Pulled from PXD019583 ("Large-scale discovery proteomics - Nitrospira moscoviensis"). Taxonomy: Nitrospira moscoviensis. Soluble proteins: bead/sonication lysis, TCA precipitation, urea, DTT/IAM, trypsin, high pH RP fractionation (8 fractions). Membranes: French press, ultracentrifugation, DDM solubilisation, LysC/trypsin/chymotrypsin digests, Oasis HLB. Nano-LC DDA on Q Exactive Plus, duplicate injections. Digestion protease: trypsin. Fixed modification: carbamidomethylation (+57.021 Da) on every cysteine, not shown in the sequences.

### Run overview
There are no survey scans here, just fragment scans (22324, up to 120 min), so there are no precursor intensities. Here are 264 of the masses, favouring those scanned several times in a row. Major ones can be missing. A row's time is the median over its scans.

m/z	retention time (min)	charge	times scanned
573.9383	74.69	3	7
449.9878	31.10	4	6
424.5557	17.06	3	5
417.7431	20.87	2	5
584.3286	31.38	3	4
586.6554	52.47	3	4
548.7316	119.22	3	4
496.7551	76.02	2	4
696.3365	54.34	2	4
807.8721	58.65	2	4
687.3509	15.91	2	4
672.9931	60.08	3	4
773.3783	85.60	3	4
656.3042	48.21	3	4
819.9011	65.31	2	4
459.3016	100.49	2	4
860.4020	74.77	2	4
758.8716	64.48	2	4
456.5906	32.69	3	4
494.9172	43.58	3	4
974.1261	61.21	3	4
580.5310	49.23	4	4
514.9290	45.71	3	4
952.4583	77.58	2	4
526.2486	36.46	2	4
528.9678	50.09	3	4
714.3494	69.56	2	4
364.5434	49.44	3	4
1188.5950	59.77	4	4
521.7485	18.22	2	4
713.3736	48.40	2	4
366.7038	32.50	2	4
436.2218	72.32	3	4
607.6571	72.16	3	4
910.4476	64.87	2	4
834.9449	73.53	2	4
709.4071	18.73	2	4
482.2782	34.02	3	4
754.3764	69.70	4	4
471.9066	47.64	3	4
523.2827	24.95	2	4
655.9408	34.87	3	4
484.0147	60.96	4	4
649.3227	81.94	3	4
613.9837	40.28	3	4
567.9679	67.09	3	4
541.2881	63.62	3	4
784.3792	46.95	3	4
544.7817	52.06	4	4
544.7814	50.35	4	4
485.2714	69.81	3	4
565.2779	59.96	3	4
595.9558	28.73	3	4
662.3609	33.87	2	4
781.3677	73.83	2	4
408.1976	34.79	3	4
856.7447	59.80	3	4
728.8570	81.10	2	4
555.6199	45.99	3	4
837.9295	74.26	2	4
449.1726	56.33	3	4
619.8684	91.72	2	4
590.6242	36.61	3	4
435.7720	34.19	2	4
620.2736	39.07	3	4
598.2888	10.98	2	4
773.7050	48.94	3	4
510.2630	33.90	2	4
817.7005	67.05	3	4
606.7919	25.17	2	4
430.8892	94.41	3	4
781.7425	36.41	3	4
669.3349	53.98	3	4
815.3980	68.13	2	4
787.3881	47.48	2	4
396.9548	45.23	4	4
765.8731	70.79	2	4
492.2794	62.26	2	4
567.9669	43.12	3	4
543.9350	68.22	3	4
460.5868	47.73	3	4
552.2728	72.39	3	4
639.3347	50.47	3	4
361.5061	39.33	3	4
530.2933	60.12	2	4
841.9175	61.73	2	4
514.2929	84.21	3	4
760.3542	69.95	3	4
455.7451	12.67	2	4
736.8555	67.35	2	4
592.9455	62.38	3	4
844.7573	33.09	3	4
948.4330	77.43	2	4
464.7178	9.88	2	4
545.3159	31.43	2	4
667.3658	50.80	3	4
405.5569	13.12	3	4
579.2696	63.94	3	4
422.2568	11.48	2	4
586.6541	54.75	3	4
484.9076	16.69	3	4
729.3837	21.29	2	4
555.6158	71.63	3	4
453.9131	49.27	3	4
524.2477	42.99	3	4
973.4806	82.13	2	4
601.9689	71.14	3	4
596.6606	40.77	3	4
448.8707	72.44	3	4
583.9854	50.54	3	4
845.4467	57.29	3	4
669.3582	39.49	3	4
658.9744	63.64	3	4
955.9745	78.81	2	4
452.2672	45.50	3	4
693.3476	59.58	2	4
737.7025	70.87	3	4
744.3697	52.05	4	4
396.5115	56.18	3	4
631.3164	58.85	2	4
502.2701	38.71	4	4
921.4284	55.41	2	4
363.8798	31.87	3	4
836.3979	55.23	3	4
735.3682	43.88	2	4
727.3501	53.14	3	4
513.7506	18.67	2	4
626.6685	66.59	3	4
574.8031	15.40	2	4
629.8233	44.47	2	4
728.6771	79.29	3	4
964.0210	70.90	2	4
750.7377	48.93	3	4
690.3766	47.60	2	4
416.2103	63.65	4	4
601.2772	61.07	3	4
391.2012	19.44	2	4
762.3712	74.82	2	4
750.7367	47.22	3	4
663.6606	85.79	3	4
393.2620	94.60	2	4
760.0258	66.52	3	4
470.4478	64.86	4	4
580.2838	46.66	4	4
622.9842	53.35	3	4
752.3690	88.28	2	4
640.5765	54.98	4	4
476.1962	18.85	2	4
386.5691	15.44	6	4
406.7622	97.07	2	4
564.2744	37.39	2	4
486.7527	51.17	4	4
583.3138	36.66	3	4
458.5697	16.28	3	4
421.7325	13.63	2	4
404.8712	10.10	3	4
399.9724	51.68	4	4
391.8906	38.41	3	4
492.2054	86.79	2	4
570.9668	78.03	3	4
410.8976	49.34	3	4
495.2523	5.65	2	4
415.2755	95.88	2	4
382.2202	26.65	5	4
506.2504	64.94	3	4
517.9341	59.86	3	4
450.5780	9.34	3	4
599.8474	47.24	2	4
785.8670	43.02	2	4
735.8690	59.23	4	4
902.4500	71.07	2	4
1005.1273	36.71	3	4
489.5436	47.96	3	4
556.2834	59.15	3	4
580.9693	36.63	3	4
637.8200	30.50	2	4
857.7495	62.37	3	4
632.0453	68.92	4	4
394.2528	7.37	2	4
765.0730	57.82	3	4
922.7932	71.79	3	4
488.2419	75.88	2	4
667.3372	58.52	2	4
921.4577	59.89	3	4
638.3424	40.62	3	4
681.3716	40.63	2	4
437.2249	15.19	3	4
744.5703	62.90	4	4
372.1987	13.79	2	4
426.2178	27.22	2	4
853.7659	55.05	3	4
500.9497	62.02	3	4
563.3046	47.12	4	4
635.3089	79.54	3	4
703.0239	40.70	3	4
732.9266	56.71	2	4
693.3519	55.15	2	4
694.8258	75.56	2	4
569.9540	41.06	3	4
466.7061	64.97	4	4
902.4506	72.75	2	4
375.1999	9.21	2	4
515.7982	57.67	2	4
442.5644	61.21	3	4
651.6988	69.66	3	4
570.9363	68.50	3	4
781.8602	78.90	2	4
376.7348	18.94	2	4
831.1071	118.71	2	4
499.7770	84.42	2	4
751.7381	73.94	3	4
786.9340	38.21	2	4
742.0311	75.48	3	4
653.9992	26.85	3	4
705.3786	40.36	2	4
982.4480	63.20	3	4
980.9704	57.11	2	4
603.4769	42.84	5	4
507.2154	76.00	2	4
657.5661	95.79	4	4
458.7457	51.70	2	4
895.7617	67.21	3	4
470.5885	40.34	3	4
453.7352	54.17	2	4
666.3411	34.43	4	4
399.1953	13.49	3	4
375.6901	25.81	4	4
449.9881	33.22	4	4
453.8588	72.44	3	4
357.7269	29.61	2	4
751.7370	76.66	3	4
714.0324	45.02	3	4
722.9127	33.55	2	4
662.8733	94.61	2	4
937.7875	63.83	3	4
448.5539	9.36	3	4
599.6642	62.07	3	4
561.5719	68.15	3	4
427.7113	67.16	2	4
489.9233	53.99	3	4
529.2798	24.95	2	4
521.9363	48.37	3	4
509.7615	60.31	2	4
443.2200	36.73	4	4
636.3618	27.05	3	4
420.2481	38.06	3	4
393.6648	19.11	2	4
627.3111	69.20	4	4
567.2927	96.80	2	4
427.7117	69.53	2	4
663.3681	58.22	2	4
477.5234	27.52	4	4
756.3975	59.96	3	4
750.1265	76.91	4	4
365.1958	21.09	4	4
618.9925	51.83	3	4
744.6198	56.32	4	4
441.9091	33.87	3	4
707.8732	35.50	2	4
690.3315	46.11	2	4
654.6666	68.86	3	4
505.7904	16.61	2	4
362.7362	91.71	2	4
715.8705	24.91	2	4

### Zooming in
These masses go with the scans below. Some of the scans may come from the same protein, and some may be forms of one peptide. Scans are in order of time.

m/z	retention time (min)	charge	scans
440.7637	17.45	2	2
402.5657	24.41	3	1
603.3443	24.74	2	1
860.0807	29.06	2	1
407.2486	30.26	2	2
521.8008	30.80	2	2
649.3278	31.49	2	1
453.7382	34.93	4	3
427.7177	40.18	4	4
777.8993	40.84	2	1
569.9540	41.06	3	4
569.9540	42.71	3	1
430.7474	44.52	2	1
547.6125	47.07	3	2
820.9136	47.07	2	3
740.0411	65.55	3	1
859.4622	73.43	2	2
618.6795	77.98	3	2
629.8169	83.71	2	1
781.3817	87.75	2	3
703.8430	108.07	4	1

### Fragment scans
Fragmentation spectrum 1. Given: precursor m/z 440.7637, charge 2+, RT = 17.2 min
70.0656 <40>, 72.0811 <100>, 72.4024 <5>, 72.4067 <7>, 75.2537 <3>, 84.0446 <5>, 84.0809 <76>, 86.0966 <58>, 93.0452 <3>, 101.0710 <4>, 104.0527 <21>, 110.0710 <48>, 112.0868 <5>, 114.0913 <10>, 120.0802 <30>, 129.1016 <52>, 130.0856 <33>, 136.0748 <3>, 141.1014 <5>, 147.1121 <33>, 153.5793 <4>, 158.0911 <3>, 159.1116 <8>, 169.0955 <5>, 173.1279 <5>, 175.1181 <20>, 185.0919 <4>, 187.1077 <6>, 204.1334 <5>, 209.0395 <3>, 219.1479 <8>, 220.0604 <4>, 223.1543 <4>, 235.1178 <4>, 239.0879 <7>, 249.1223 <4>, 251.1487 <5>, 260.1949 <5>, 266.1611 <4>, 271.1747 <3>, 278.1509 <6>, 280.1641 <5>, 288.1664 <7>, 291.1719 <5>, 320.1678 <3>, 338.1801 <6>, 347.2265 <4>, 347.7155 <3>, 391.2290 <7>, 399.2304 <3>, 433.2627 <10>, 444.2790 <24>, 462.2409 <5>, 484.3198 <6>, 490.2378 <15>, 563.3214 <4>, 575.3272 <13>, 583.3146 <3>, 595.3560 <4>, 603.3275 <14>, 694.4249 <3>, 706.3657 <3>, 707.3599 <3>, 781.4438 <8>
Assignments: Imm-P 70.0656, Imm-V 72.0811, Imm-K-NH3 84.0809, Imm-L/I 86.0966, Imm-H 110.0710, y1-H2O 129.1016, y1-NH3 130.0856, y1 147.1121, a2 159.1116, b2-H2O 169.0955, internal-PS 185.0919, b2 187.1077, internal-LH-CO 223.1543, internal-HP 235.1178, internal-LH 251.1487, y2 260.1949, y5^2 291.1719, internal-SLH-H2O 320.1678, internal-SLH 338.1801, y3 347.2265, y6^2 347.7155, y7^2 391.2290, y4 444.2790, y5-H2O 563.3214, y6 694.4249
Match: VSLHPSIK
Assignment confidence: 0.99

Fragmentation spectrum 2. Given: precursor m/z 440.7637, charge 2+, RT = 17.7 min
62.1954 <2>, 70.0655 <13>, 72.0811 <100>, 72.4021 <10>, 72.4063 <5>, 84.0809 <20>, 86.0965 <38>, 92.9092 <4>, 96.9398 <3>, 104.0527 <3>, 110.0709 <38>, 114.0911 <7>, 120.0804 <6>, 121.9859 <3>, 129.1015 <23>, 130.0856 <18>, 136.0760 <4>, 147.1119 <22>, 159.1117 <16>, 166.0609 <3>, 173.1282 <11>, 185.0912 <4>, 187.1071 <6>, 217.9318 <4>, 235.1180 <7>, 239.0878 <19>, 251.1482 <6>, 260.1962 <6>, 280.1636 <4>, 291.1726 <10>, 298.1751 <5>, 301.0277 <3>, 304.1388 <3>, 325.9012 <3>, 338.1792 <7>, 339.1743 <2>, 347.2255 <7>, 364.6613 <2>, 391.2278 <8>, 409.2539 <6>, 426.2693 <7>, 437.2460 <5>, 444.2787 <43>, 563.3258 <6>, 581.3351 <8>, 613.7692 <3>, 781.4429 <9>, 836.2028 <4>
Same precursor as scan 1 and at about the same time. Shared peaks include scan 1's b2, y1, y2, y3, y4, y5^2 and y7^2.
Assignments: Imm-P 70.0655, Imm-V 72.0811, Imm-K-NH3 84.0809, Imm-L/I 86.0965, Imm-H 110.0709, y1-H2O 129.1015, y1-NH3 130.0856, y1 147.1119, a2 159.1117, internal-PS 185.0912, b2 187.1071, internal-HP 235.1180, internal-LH 251.1482, y2 260.1962, internal-PSI-H2O 280.1636, y5^2 291.1726, internal-PSI 298.1751, internal-SLH 338.1792, y3 347.2255, y7^2 391.2278, a4 409.2539, y4-H2O 426.2693, b4 437.2460, y4 444.2787, y5-H2O 563.3258, y5 581.3351, y7 781.4429
Match: VSLHPSIK
Assignment confidence: 0.99

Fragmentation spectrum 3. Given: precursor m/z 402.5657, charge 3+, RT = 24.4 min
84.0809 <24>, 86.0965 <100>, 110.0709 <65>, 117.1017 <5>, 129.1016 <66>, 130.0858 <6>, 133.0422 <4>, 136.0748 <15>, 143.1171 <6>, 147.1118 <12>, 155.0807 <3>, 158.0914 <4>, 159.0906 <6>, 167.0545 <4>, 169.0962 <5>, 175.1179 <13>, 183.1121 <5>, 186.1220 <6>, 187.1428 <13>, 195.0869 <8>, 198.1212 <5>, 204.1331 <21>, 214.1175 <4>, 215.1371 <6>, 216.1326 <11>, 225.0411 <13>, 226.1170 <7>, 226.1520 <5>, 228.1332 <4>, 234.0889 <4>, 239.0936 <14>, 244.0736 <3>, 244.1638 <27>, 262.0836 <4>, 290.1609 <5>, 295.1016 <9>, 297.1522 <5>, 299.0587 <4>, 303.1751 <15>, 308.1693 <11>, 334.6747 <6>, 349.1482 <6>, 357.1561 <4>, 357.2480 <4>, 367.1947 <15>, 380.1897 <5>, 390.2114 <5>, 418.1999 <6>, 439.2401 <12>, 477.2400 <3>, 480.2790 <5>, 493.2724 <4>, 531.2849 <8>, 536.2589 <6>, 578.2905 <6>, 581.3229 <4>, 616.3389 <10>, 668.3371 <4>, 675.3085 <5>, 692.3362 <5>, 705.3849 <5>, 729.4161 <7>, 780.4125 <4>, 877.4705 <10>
Assignments: Imm-K-NH3 84.0809, Imm-L/I 86.0965, y1-H2O 129.1016, y1-NH3 130.0858, Imm-Y 136.0748, y1 147.1118, b2-H2O 183.1121, y2-H2O 186.1220, y2 204.1331, internal-PGA 226.1170, internal-PGAA 297.1522, y3 367.1947, y9^2 439.2401, y4 480.2790, b10-NH3^2 493.2724, y5 581.3229, y7-H2O 705.3849, y8 780.4125, y9 877.4705
Match: LSKPGAATIYGK
Assignment confidence: 0.99

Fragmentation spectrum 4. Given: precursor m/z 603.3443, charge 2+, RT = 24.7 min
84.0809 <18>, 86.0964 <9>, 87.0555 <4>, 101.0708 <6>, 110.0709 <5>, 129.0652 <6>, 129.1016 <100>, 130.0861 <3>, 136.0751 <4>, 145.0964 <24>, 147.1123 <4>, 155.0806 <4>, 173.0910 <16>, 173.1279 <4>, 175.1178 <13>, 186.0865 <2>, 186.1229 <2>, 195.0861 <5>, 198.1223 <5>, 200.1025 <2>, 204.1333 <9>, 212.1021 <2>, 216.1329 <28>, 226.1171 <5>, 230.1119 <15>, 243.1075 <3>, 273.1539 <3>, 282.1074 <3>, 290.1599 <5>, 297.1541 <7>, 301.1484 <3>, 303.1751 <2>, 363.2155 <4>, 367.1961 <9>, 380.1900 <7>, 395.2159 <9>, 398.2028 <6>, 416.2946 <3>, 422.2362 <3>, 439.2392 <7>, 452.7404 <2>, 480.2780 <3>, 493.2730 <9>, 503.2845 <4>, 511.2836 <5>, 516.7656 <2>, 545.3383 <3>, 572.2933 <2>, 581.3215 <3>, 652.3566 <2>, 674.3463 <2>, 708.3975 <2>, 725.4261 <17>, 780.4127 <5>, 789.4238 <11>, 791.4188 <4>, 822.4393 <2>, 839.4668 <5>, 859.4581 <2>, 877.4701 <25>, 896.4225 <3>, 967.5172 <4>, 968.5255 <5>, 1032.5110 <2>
The same neutral mass as scan 3, in a different charge state and at about the same time. Shared peaks include scan 3's y1, y2, y3, y4, y5, y8, y9 and y9^2.
Assignments: Imm-K-NH3 84.0809, Imm-L/I 86.0964, y1-H2O 129.1016, y1-NH3 130.0861, Imm-Y 136.0751, y1 147.1123, a2 173.1279, y2-H2O 186.1229, internal-GAA 200.1025, y2 204.1333, internal-PGA 226.1171, internal-PGAA 297.1541, internal-GAAT 301.1484, y3 367.1961, internal-PGAAT 398.2028, y9^2 439.2392, y4 480.2780, b10-NH3^2 493.2730, y10^2 503.2845, internal-PGAATI 511.2836, y5 581.3215, y6 652.3566, b8-H2O 708.3975, y8 780.4127, y9-H2O 859.4581, y9 877.4701
Match: LSKPGAATIYGK
Assignment confidence: 0.99

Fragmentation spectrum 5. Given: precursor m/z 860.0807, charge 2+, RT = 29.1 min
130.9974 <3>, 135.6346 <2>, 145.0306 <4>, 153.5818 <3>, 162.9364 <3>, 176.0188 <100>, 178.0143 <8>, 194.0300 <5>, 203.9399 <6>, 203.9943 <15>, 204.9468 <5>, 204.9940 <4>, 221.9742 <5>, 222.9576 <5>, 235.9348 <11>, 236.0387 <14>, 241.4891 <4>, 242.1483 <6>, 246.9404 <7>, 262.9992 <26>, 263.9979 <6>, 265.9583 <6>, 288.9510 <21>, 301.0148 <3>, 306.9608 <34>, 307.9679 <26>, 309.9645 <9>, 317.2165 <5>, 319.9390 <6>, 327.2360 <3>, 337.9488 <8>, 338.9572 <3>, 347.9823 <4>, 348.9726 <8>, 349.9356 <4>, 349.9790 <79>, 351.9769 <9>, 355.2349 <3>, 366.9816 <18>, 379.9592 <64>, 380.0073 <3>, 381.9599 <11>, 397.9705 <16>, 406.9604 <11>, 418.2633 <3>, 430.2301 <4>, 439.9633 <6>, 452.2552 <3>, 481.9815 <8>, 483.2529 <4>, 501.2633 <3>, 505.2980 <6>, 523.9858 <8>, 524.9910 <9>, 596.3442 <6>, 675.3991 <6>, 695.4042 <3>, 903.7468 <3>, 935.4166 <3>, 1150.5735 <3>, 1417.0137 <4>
Assignments: none made
Match: unknown

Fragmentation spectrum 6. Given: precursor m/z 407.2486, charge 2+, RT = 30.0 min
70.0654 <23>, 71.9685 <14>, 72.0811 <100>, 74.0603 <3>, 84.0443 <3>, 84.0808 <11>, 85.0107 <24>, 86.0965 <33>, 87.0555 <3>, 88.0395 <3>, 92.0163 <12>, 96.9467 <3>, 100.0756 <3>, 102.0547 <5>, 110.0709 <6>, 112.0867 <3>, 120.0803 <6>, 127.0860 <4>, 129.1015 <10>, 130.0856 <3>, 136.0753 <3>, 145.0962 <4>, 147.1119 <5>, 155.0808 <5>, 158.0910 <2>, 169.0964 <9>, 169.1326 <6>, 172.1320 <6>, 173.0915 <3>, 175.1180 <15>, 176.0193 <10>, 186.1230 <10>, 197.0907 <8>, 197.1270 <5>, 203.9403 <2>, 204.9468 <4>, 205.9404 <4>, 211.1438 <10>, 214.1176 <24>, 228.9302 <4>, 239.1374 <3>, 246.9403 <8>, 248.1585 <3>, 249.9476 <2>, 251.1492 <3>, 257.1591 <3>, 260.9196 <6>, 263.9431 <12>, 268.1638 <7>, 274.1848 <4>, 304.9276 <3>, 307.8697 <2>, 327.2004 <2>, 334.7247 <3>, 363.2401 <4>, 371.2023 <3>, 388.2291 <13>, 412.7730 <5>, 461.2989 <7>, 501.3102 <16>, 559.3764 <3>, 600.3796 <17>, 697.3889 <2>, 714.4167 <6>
Assignments: Imm-V 72.0811, Imm-L/I 86.0965, Imm-N 87.0555, Imm-R-NH3 112.0867, y1-NH3 158.0910, y1 175.1180, a2 186.1230, b2-NH3 197.0907, b2 214.1176, y2-NH3 257.1591, y2 274.1848, internal-NVL 327.2004, y3-NH3 371.2023, y3 388.2291, y4 501.3102, y5 600.3796, y6-NH3 697.3889, y6 714.4167
Match: VNVLNVR
Assignment confidence: 0.99

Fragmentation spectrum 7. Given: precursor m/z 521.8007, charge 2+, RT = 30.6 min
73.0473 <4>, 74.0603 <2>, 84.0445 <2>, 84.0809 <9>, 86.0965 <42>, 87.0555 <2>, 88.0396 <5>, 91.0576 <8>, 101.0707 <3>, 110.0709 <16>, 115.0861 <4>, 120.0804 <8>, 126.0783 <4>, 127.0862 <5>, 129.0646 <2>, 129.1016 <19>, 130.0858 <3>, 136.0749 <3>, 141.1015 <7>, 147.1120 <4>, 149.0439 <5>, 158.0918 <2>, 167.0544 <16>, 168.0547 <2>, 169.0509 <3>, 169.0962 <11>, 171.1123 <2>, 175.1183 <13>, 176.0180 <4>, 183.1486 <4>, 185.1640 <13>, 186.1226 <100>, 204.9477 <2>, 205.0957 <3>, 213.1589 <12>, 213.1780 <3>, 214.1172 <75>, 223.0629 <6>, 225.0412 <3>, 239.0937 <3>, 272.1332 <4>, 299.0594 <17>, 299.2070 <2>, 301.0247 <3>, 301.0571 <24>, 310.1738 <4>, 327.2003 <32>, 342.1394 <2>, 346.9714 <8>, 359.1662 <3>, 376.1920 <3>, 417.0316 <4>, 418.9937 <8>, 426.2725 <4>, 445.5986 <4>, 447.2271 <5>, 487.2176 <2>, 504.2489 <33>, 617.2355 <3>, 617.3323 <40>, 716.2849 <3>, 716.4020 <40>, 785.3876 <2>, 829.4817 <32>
Assignments: Imm-L/I 86.0965, a1 87.0555, internal-GA-CO 101.0707, internal-GA 129.0646, y1-NH3 158.0918, internal-IG 171.1123, y1 175.1183, internal-VI-CO 185.1640, a2 186.1226, internal-VI 213.1589, b2 214.1172, y2-NH3 272.1332, a3 299.2070, b3-NH3 310.1738, b3 327.2003, y3-NH3 359.1662, y3 376.1920, b4 426.2725, y4 447.2271, y5-NH3 487.2176, y5 504.2489, y6 617.3323, y7 716.4020, y8 829.4817
Match: NVIVIGASNR
Assignment confidence: 0.99

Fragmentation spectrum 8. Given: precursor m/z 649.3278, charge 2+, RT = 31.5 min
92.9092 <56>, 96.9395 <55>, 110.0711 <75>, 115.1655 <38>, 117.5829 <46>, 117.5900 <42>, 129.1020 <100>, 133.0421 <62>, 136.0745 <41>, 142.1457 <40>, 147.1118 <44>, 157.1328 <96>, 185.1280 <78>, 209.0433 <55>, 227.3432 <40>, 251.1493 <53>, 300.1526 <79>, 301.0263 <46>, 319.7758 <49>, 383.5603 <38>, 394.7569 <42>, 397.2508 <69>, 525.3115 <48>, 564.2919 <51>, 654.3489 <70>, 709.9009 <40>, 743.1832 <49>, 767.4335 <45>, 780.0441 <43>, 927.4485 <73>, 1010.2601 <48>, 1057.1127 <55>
Assignments: Imm-H 110.0711, y1-H2O 129.1020, Imm-C(cam) 133.0421, y1 147.1118, a2 157.1328, b2 185.1280, b3 300.1526, y3 397.2508, y5 525.3115, y6 654.3489, y7 767.4335, y8 927.4485
Match: IADACIEGAHLK
Assignment confidence: 0.99

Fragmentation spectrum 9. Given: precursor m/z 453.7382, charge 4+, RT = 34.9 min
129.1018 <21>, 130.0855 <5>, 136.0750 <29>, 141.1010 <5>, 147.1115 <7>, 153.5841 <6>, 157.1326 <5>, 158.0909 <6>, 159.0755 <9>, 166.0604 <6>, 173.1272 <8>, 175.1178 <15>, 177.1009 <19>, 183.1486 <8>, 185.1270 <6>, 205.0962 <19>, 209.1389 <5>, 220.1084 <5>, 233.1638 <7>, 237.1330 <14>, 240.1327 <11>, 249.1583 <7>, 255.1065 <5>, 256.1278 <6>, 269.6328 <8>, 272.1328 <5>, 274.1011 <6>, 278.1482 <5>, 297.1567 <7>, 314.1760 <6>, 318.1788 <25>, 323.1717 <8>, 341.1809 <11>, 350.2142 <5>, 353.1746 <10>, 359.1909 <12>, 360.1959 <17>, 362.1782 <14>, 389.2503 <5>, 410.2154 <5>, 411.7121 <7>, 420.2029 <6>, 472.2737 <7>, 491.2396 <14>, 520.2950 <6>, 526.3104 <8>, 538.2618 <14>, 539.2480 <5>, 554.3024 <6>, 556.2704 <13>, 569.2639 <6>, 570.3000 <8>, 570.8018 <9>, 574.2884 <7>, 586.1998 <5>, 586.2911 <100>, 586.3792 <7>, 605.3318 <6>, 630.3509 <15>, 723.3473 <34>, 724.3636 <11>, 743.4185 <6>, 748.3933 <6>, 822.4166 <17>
Assignments: y1-NH3 158.0909, y1 175.1178, internal-GF-CO 177.1009, internal-GF 205.0962, internal-VH-CO 209.1389, internal-VH 237.1330, b2-H2O 240.1327, y2-NH3 272.1328, internal-GFI 318.1788, b3-H2O 341.1809, internal-IVH 350.2142, y6-H2O^2 353.1746, b3 359.1909, y3 360.1959, y6^2 362.1782, y7^2 411.7121, b5-H2O 556.2704, y5-NH3 569.2639, y10^2 570.3000, y10^2 iso1 570.8018, y5 586.2911, y6 723.3473, y7 822.4166
Match: EKTNTVGFIVHPEANR
Assignment confidence: 0.99

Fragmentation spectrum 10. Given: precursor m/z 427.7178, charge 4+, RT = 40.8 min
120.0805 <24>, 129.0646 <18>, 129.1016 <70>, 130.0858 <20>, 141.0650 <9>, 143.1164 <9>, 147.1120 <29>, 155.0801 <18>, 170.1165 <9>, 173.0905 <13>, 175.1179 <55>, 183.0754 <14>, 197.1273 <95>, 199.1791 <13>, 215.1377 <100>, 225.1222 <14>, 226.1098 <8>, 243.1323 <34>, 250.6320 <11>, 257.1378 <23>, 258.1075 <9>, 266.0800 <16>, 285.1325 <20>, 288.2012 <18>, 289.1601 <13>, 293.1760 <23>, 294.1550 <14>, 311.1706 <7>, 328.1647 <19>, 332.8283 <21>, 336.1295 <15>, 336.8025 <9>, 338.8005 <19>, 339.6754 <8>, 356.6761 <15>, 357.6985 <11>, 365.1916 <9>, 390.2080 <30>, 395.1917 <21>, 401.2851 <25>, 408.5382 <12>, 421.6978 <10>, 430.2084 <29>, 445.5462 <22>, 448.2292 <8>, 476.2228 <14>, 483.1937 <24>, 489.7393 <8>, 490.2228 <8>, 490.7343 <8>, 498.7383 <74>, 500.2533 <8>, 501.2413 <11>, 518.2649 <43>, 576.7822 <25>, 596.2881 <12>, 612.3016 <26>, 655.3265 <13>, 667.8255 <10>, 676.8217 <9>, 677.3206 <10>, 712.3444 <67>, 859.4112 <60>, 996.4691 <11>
Assignments: Imm-F 120.0805, internal-AG 129.0646, y1 175.1179, a2 215.1377, b2-H2O 225.1222, b2 243.1323, y4-H2O^2 250.6320, internal-HF-CO 257.1378, internal-EAG 258.1075, internal-HF 285.1325, y2 289.1601, internal-GVH 294.1550, y5^2 328.1647, y8^3 332.8283, y6^2 356.6761, internal-AGVH 365.1916, y3 390.2080, y11^3 408.5382, y7-NH3^2 421.6978, y7^2 430.2084, y8-NH3^2 490.2228, y8^2 498.7383, y4-H2O 500.2533, y4-NH3 501.2413, y4 518.2649, y10^2 576.7822, y11^2 612.3016, y5 655.3265, y12^2 676.8217, y12^2 iso1 677.3206, y6 712.3444, y7 859.4112, y8 996.4691
Match: ELLEAGVHFGHQTNR
Assignment confidence: 0.99

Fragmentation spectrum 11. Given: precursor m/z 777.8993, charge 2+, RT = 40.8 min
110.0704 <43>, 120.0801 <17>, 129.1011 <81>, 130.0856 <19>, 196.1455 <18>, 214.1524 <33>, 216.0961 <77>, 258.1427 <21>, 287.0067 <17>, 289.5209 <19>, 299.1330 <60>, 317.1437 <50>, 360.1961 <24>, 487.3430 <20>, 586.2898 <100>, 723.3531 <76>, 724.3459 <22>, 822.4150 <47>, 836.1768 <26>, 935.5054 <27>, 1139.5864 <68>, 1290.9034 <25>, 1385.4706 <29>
Against scan 9, the neutral mass is about 257.14 Da lighter. Shared peaks include scan 9's y3, y5, y6 and y7.
Assignments: Imm-H 110.0704, Imm-F 120.0801, b2 216.0961, internal-TVG 258.1427, b3-H2O 299.1330, b3 317.1437, y3 360.1961, y5 586.2898, y6 723.3531, y7 822.4150, y8 935.5054, y10 1139.5864
Match: TNTVGFIVHPEANR
Assignment confidence: 0.99

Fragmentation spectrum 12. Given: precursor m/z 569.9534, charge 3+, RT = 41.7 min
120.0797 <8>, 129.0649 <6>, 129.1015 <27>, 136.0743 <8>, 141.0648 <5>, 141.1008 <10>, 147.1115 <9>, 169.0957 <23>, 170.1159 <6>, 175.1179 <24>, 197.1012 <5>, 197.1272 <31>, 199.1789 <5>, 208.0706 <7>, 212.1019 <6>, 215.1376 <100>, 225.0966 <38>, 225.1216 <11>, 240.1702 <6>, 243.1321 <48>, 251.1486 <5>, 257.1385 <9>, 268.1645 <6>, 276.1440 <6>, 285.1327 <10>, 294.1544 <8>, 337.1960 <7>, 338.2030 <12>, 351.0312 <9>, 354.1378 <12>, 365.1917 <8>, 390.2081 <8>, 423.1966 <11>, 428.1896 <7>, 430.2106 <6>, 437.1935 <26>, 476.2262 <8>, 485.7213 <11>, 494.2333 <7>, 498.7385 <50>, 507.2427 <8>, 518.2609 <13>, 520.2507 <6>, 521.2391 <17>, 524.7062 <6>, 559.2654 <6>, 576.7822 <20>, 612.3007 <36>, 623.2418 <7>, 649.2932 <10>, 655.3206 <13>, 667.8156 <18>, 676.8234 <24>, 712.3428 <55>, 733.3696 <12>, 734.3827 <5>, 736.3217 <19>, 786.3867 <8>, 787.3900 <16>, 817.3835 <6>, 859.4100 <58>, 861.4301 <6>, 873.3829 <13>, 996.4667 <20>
Same neutral mass as scan 10, at another charge. Recurring here: scan 10's y6, y7, y7^2, y8, y8^2, y10^2, y11^2 and y12^2.
Assignments: Imm-F 120.0797, internal-AG 129.0649, y1 175.1179, a2 215.1376, b2-H2O 225.1216, b2 243.1321, internal-HF-CO 257.1385, internal-HF 285.1327, internal-GVH 294.1544, b3-H2O 338.2030, internal-AGVH 365.1917, y3 390.2081, y7^2 430.2106, y8^2 498.7385, y4 518.2609, y10^2 576.7822, y11^2 612.3007, y5 655.3206, y12-H2O^2 667.8156, y12^2 676.8234, y6 712.3428, y13^2 733.3696, y7 859.4100, y8 996.4667
Match: ELLEAGVHFGHQTNR
Assignment confidence: 0.99

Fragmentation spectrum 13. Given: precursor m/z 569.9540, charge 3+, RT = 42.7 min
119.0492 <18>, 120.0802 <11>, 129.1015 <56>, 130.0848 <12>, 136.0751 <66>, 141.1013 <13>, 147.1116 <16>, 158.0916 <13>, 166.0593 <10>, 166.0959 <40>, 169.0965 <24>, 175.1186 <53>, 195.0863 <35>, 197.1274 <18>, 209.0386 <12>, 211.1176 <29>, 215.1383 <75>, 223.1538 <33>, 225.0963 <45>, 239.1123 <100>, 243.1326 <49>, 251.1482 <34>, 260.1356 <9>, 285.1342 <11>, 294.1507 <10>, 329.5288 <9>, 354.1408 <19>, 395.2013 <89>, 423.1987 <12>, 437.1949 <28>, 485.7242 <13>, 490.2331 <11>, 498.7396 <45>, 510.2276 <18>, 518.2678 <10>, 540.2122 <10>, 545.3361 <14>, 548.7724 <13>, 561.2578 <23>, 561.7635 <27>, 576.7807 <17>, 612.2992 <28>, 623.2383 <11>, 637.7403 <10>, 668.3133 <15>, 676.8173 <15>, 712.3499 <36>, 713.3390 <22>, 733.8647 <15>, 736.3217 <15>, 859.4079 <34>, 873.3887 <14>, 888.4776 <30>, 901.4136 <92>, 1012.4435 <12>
Same precursor as scan 12. The peaks in common include that scan's y1, y4, y6, y7, y8^2, y10^2, y11^2 and y12^2.
Assignments: Imm-F 120.0802, y1-NH3 158.0916, y1 175.1186, a2 215.1383, b2 243.1326, y8-NH3^2 490.2331, y8^2 498.7396, y4 518.2678, y10^2 576.7807, y11^2 612.2992, y12-NH3^2 668.3133, y12^2 676.8173, y6 712.3499, y7 859.4079
Match: ELLEAGVHFGHQTNR
Assignment confidence: 0.99

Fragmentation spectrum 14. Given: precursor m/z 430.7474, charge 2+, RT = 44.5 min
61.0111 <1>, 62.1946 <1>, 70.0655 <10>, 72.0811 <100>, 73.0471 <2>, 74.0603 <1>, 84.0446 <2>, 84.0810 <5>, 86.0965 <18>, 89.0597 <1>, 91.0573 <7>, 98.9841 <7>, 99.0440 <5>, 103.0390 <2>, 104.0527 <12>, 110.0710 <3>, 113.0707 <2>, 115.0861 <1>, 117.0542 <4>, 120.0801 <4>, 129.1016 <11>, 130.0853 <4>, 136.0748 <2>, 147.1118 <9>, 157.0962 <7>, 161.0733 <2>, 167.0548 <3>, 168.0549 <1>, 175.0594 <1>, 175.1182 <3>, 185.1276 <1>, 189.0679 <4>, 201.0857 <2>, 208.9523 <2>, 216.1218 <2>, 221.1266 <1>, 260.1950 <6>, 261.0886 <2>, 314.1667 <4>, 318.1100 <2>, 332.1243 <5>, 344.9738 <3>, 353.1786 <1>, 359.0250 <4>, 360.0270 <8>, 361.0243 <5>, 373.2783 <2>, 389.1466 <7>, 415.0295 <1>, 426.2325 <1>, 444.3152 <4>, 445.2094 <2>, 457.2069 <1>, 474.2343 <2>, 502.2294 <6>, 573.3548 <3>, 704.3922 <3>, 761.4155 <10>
Assignments: Imm-V 72.0811, Imm-E-H2O 84.0446, Imm-K-NH3 84.0810, Imm-L/I 86.0965, Imm-M 104.0527, a2 129.1016, y1-NH3 130.0853, y1 147.1118, b2 157.0962, internal-GM-CO 161.0733, internal-AL 185.1276, internal-GM 189.0679, internal-EA 201.0857, y2 260.1950, internal-ME 261.0886, internal-EAL 314.1667, internal-GME 318.1100, internal-MEA 332.1243, y3 373.2783, internal-GMEA 389.1466, y4 444.3152, internal-MEAL 445.2094, y5 573.3548, y6 704.3922, y7 761.4155
Match: VGMEALIK
Assignment confidence: 0.99

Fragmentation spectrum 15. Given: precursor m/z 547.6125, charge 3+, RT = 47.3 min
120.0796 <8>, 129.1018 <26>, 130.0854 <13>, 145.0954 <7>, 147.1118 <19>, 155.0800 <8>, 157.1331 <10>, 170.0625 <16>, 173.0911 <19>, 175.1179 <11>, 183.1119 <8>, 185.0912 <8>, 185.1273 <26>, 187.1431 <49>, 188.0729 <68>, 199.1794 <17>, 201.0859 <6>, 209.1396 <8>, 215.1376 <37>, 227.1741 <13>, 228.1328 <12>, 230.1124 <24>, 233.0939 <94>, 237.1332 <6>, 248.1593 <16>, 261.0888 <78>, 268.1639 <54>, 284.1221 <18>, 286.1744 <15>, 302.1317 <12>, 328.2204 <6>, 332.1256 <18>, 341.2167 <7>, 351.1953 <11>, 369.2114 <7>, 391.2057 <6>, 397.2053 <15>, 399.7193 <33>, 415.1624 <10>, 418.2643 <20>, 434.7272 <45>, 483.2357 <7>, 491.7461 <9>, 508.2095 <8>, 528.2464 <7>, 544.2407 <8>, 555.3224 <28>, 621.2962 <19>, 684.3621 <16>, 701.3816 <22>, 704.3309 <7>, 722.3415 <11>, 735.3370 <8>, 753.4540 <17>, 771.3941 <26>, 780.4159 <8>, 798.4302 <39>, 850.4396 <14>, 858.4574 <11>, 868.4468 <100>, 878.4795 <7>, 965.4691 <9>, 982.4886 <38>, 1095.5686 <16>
Assignments: y1-H2O 129.1018, y1-NH3 130.0854, internal-AT-CO 145.0954, y1 147.1118, internal-AT-H2O 155.0800, internal-AT 173.0911, internal-PS 185.0912, internal-TL-CO 187.1431, internal-LL-CO 199.1794, internal-EA 201.0859, internal-TL 215.1376, internal-LL 227.1741, internal-LN 228.1328, a2 233.0939, y2 248.1593, b2 261.0888, internal-ATL-H2O 268.1639, internal-EAT-H2O 284.1221, internal-ATL 286.1744, internal-EAT 302.1317, internal-TLL 328.2204, b3 332.1256, internal-LLN 341.2167, b4-H2O 415.1624, y4 418.2643, y8^2 434.7272, y9-NH3^2 483.2357, y9^2 491.7461, internal-PSEHG 508.2095, b5-H2O 528.2464, y5 555.3224, internal-PSEHGL 621.2962, y6 684.3621, y7 771.3941, y8-H2O 850.4396, y8 868.4468, y9-NH3 965.4691, y9 982.4886, y10 1095.5686
Match: MEATLLNPSEHGLTK
Assignment confidence: 0.99

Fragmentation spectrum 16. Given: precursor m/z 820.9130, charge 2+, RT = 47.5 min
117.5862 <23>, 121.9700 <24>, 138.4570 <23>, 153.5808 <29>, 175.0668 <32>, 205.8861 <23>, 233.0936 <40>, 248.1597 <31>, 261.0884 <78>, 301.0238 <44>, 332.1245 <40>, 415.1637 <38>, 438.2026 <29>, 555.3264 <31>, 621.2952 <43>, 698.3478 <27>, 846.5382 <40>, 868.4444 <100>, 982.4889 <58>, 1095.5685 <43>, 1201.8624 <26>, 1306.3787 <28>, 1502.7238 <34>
The same neutral mass as scan 15, in a different charge state and at about the same time. Recurring here: scan 15's b2, b3, y2, y5, y8, y9 and y10.
Assignments: a2 233.0936, y2 248.1597, b2 261.0884, b3 332.1245, b4-H2O 415.1637, y5 555.3264, internal-PSEHGL 621.2952, y8 868.4444, y9 982.4889, y10 1095.5685
Match: MEATLLNPSEHGLTK
Assignment confidence: 0.99

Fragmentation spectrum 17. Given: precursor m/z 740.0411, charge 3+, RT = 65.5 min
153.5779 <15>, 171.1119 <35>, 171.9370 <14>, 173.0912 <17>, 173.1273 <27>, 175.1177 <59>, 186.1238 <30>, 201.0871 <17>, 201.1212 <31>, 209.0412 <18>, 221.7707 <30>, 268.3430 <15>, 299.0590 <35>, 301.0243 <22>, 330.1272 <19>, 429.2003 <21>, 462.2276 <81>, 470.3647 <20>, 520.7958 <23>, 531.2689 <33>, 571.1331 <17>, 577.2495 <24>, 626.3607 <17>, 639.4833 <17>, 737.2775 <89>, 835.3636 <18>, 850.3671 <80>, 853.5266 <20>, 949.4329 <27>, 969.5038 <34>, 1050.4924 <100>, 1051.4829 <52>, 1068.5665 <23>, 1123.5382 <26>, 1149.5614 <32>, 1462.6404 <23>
Assignments: b2 171.1119, internal-AE-CO 173.0912, internal-VT-CO 173.1273, y1 175.1177, internal-GK 186.1238, internal-AE 201.0871, internal-VT 201.1212, internal-AEE 330.1272, b4 429.2003, y4 462.2276, y5 577.2495, y6 737.2775, y7 850.3671, y8 949.4329, b10 969.5038, y9 1050.4924, b11 1068.5665, y10 1149.5614
Match: VAEELGAGKNVVTVLCDTGER at M+1
Assignment confidence: 0.99

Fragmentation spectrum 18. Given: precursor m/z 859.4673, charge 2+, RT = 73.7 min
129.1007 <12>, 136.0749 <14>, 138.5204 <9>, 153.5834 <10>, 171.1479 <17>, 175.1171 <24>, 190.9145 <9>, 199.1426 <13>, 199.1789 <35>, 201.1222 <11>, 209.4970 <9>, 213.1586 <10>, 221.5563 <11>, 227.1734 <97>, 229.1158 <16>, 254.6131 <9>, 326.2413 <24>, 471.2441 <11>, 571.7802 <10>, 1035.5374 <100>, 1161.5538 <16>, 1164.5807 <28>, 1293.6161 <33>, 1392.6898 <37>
Assignments: Imm-Y 136.0749, internal-VV-CO 171.1479, y1 175.1171, internal-VV 199.1426, a2 199.1789, internal-VE-CO 201.1222, internal-LV 213.1586, b2 227.1734, internal-VE 229.1158, b3 326.2413, y9 1035.5374, y10 1164.5807, y11 1293.6161, y12 1392.6898
Match: ILVVEEPSTLYAVER
Assignment confidence: 0.90

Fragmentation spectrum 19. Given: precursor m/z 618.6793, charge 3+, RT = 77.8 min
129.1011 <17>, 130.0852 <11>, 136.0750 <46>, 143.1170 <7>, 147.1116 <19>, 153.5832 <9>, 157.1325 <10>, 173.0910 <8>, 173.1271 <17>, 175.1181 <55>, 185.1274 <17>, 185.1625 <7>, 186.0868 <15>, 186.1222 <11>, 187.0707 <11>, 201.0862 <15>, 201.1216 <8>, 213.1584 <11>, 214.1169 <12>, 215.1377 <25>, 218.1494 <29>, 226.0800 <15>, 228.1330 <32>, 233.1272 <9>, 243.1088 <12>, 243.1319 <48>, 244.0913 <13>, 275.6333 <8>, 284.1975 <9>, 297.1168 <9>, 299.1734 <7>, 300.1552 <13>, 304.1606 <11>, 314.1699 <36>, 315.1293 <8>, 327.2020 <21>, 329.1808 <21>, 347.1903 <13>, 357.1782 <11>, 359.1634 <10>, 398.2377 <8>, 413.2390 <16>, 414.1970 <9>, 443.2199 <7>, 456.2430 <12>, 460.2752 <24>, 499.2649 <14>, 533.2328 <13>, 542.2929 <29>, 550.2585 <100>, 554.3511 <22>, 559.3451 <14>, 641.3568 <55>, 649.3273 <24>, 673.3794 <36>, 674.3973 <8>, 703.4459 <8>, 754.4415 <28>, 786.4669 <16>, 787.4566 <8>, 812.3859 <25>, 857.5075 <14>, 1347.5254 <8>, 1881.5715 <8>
Assignments: y1-H2O 129.1011, y1-NH3 130.0852, y1 147.1116, b2 186.1222, y2-NH3 201.1216, y2 218.1494, internal-GQE-H2O 297.1168, internal-GQE 315.1293, internal-VLN 327.2020, y3-H2O 329.1808, y3 347.1903, internal-ALNV 398.2377, internal-GQEV 414.1970, b4 443.2199, internal-QEVV 456.2430, y4 460.2752, b9^2 499.2649, b5 542.2929, y5 559.3451, b6 641.3568, y6 673.3794, b7 754.4415, y7 786.4669, y8 857.5075
Match: KGQEVVLNEALNVIEAK
Assignment confidence: 0.99
Likely also present: IEAVLAEANQYVPYDR/3 at m/z 617.65, with y1 175.1181, b2 243.1319, b3 314.1699, b4 413.2390, y4 550.2585, y5 649.3273, y6 812.3859

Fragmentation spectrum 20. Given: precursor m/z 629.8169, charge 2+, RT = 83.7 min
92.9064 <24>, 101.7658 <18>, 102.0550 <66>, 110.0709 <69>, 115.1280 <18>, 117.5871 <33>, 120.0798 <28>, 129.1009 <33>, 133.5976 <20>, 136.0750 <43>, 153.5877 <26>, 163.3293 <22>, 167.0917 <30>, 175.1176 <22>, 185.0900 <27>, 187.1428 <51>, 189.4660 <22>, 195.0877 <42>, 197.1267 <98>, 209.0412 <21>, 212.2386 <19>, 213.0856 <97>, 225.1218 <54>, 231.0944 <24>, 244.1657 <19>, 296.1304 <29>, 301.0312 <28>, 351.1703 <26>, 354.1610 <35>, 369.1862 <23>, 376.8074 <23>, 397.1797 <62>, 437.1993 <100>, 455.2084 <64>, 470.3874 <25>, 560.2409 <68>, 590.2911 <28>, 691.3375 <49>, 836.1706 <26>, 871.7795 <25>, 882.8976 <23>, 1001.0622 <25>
Assignments: Imm-E 102.0550, Imm-H 110.0709, Imm-Y 136.0750, a2 197.1267, b2 225.1218, b3 354.1610, internal-TTGH 397.1797, b4-H2O 437.1993, b4 455.2084, y5 590.2911, y6 691.3375
Match: (pyro)-QIETITTGHYL
Assignment confidence: 0.99

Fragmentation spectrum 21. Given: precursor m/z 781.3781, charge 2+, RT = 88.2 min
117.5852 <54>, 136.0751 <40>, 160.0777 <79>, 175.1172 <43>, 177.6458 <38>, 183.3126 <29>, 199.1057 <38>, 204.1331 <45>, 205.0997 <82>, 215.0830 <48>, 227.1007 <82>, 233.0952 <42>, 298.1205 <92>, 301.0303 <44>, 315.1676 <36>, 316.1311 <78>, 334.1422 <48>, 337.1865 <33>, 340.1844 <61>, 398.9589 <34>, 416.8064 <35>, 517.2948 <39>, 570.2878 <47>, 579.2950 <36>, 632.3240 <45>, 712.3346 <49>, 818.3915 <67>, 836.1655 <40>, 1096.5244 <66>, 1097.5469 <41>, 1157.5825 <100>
Assignments: internal-PE-CO 199.1057, y2 204.1331, a2 205.0997, b2-H2O 215.0830, internal-PE 227.1007, b2 233.0952, y3-H2O 315.1676, b3-H2O 316.1311, b3 334.1422, internal-PEI 340.1844, y5 517.2948, y10-H2O^2 570.2878, y10^2 579.2950, y6 632.3240, y10 1157.5825
Match: MTTAPEIWDALEGK
Assignment confidence: 0.99

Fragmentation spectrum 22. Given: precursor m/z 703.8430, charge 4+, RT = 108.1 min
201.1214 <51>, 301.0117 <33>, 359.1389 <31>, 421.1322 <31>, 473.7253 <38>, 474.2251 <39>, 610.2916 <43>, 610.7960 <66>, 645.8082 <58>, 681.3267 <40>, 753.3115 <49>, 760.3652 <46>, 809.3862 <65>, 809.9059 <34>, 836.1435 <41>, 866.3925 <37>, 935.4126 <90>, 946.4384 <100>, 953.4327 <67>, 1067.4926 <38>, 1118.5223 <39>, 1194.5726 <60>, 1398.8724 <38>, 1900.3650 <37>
Assignments: none made
Match: none found
Part of the spectrum fits: TLNHGDDISLQVVEATTAHQQYGTGR/4 at m/z 703.59, with y6 681.3267, b7 753.3115, y7 809.3862, b9 953.4327, b11 1194.5726

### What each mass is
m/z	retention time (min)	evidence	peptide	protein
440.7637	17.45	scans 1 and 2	VSLHPSIK	arc
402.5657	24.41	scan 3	LSKPGAATIYGK	cysK
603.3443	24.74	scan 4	LSKPGAATIYGK	cysK
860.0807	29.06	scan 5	not assigned	-
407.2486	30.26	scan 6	VNVLNVR	rplW
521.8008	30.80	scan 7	NVIVIGASNR	arc
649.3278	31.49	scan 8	IADACIEGAHLK	rpsB
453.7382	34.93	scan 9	EKTNTVGFIVHPEANR	rplW
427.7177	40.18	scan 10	ELLEAGVHFGHQTNR	rpsB
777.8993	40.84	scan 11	TNTVGFIVHPEANR	rplW
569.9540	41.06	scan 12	ELLEAGVHFGHQTNR	rpsB
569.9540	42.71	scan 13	ELLEAGVHFGHQTNR	rpsB
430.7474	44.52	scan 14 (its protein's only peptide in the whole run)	VGMEALIK	merP (rests on one peptide)
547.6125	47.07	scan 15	MEATLLNPSEHGLTK	rpsB
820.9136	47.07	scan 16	MEATLLNPSEHGLTK	rpsB
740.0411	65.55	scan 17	VAEELGAGKNVVTVLCDTGER at M+1	cysK
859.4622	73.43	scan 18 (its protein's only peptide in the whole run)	ILVVEEPSTLYAVER	recR (rests on one peptide)
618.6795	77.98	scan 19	KGQEVVLNEALNVIEAK	arc
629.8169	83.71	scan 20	(pyro)-QIETITTGHYL	arc
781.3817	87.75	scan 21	MTTAPEIWDALEGK	cysK
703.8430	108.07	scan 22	not assigned	-

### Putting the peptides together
- Scans 1, 2, 7, 19 and 20: 4 peptides of Proteasome-associated ATPase (arc, A0A0K2GG68). These scans cover residues 128-135, 141-157, 391-400 and 579-589 of its 589 residues.
- Scans 3, 4, 17 and 21: 3 peptides of cysteine synthase (cysK, A0A0K2GDY0). These scans cover residues 24-35, 158-171 and 279-299 of its 309 residues.
- Scans 6, 9 and 11: 3 peptides of Large ribosomal subunit protein uL23 (rplW, A0A0K2G9I7). These scans cover residues 23-38 and 56-62 of its 97 residues.
- Scans 8, 10, 12, 13, 15 and 16: 3 peptides of Small ribosomal subunit protein uS2 (rpsB, A0A0K2GB56). These scans cover residues 8-22, 117-131 and 217-228 of its 257 residues.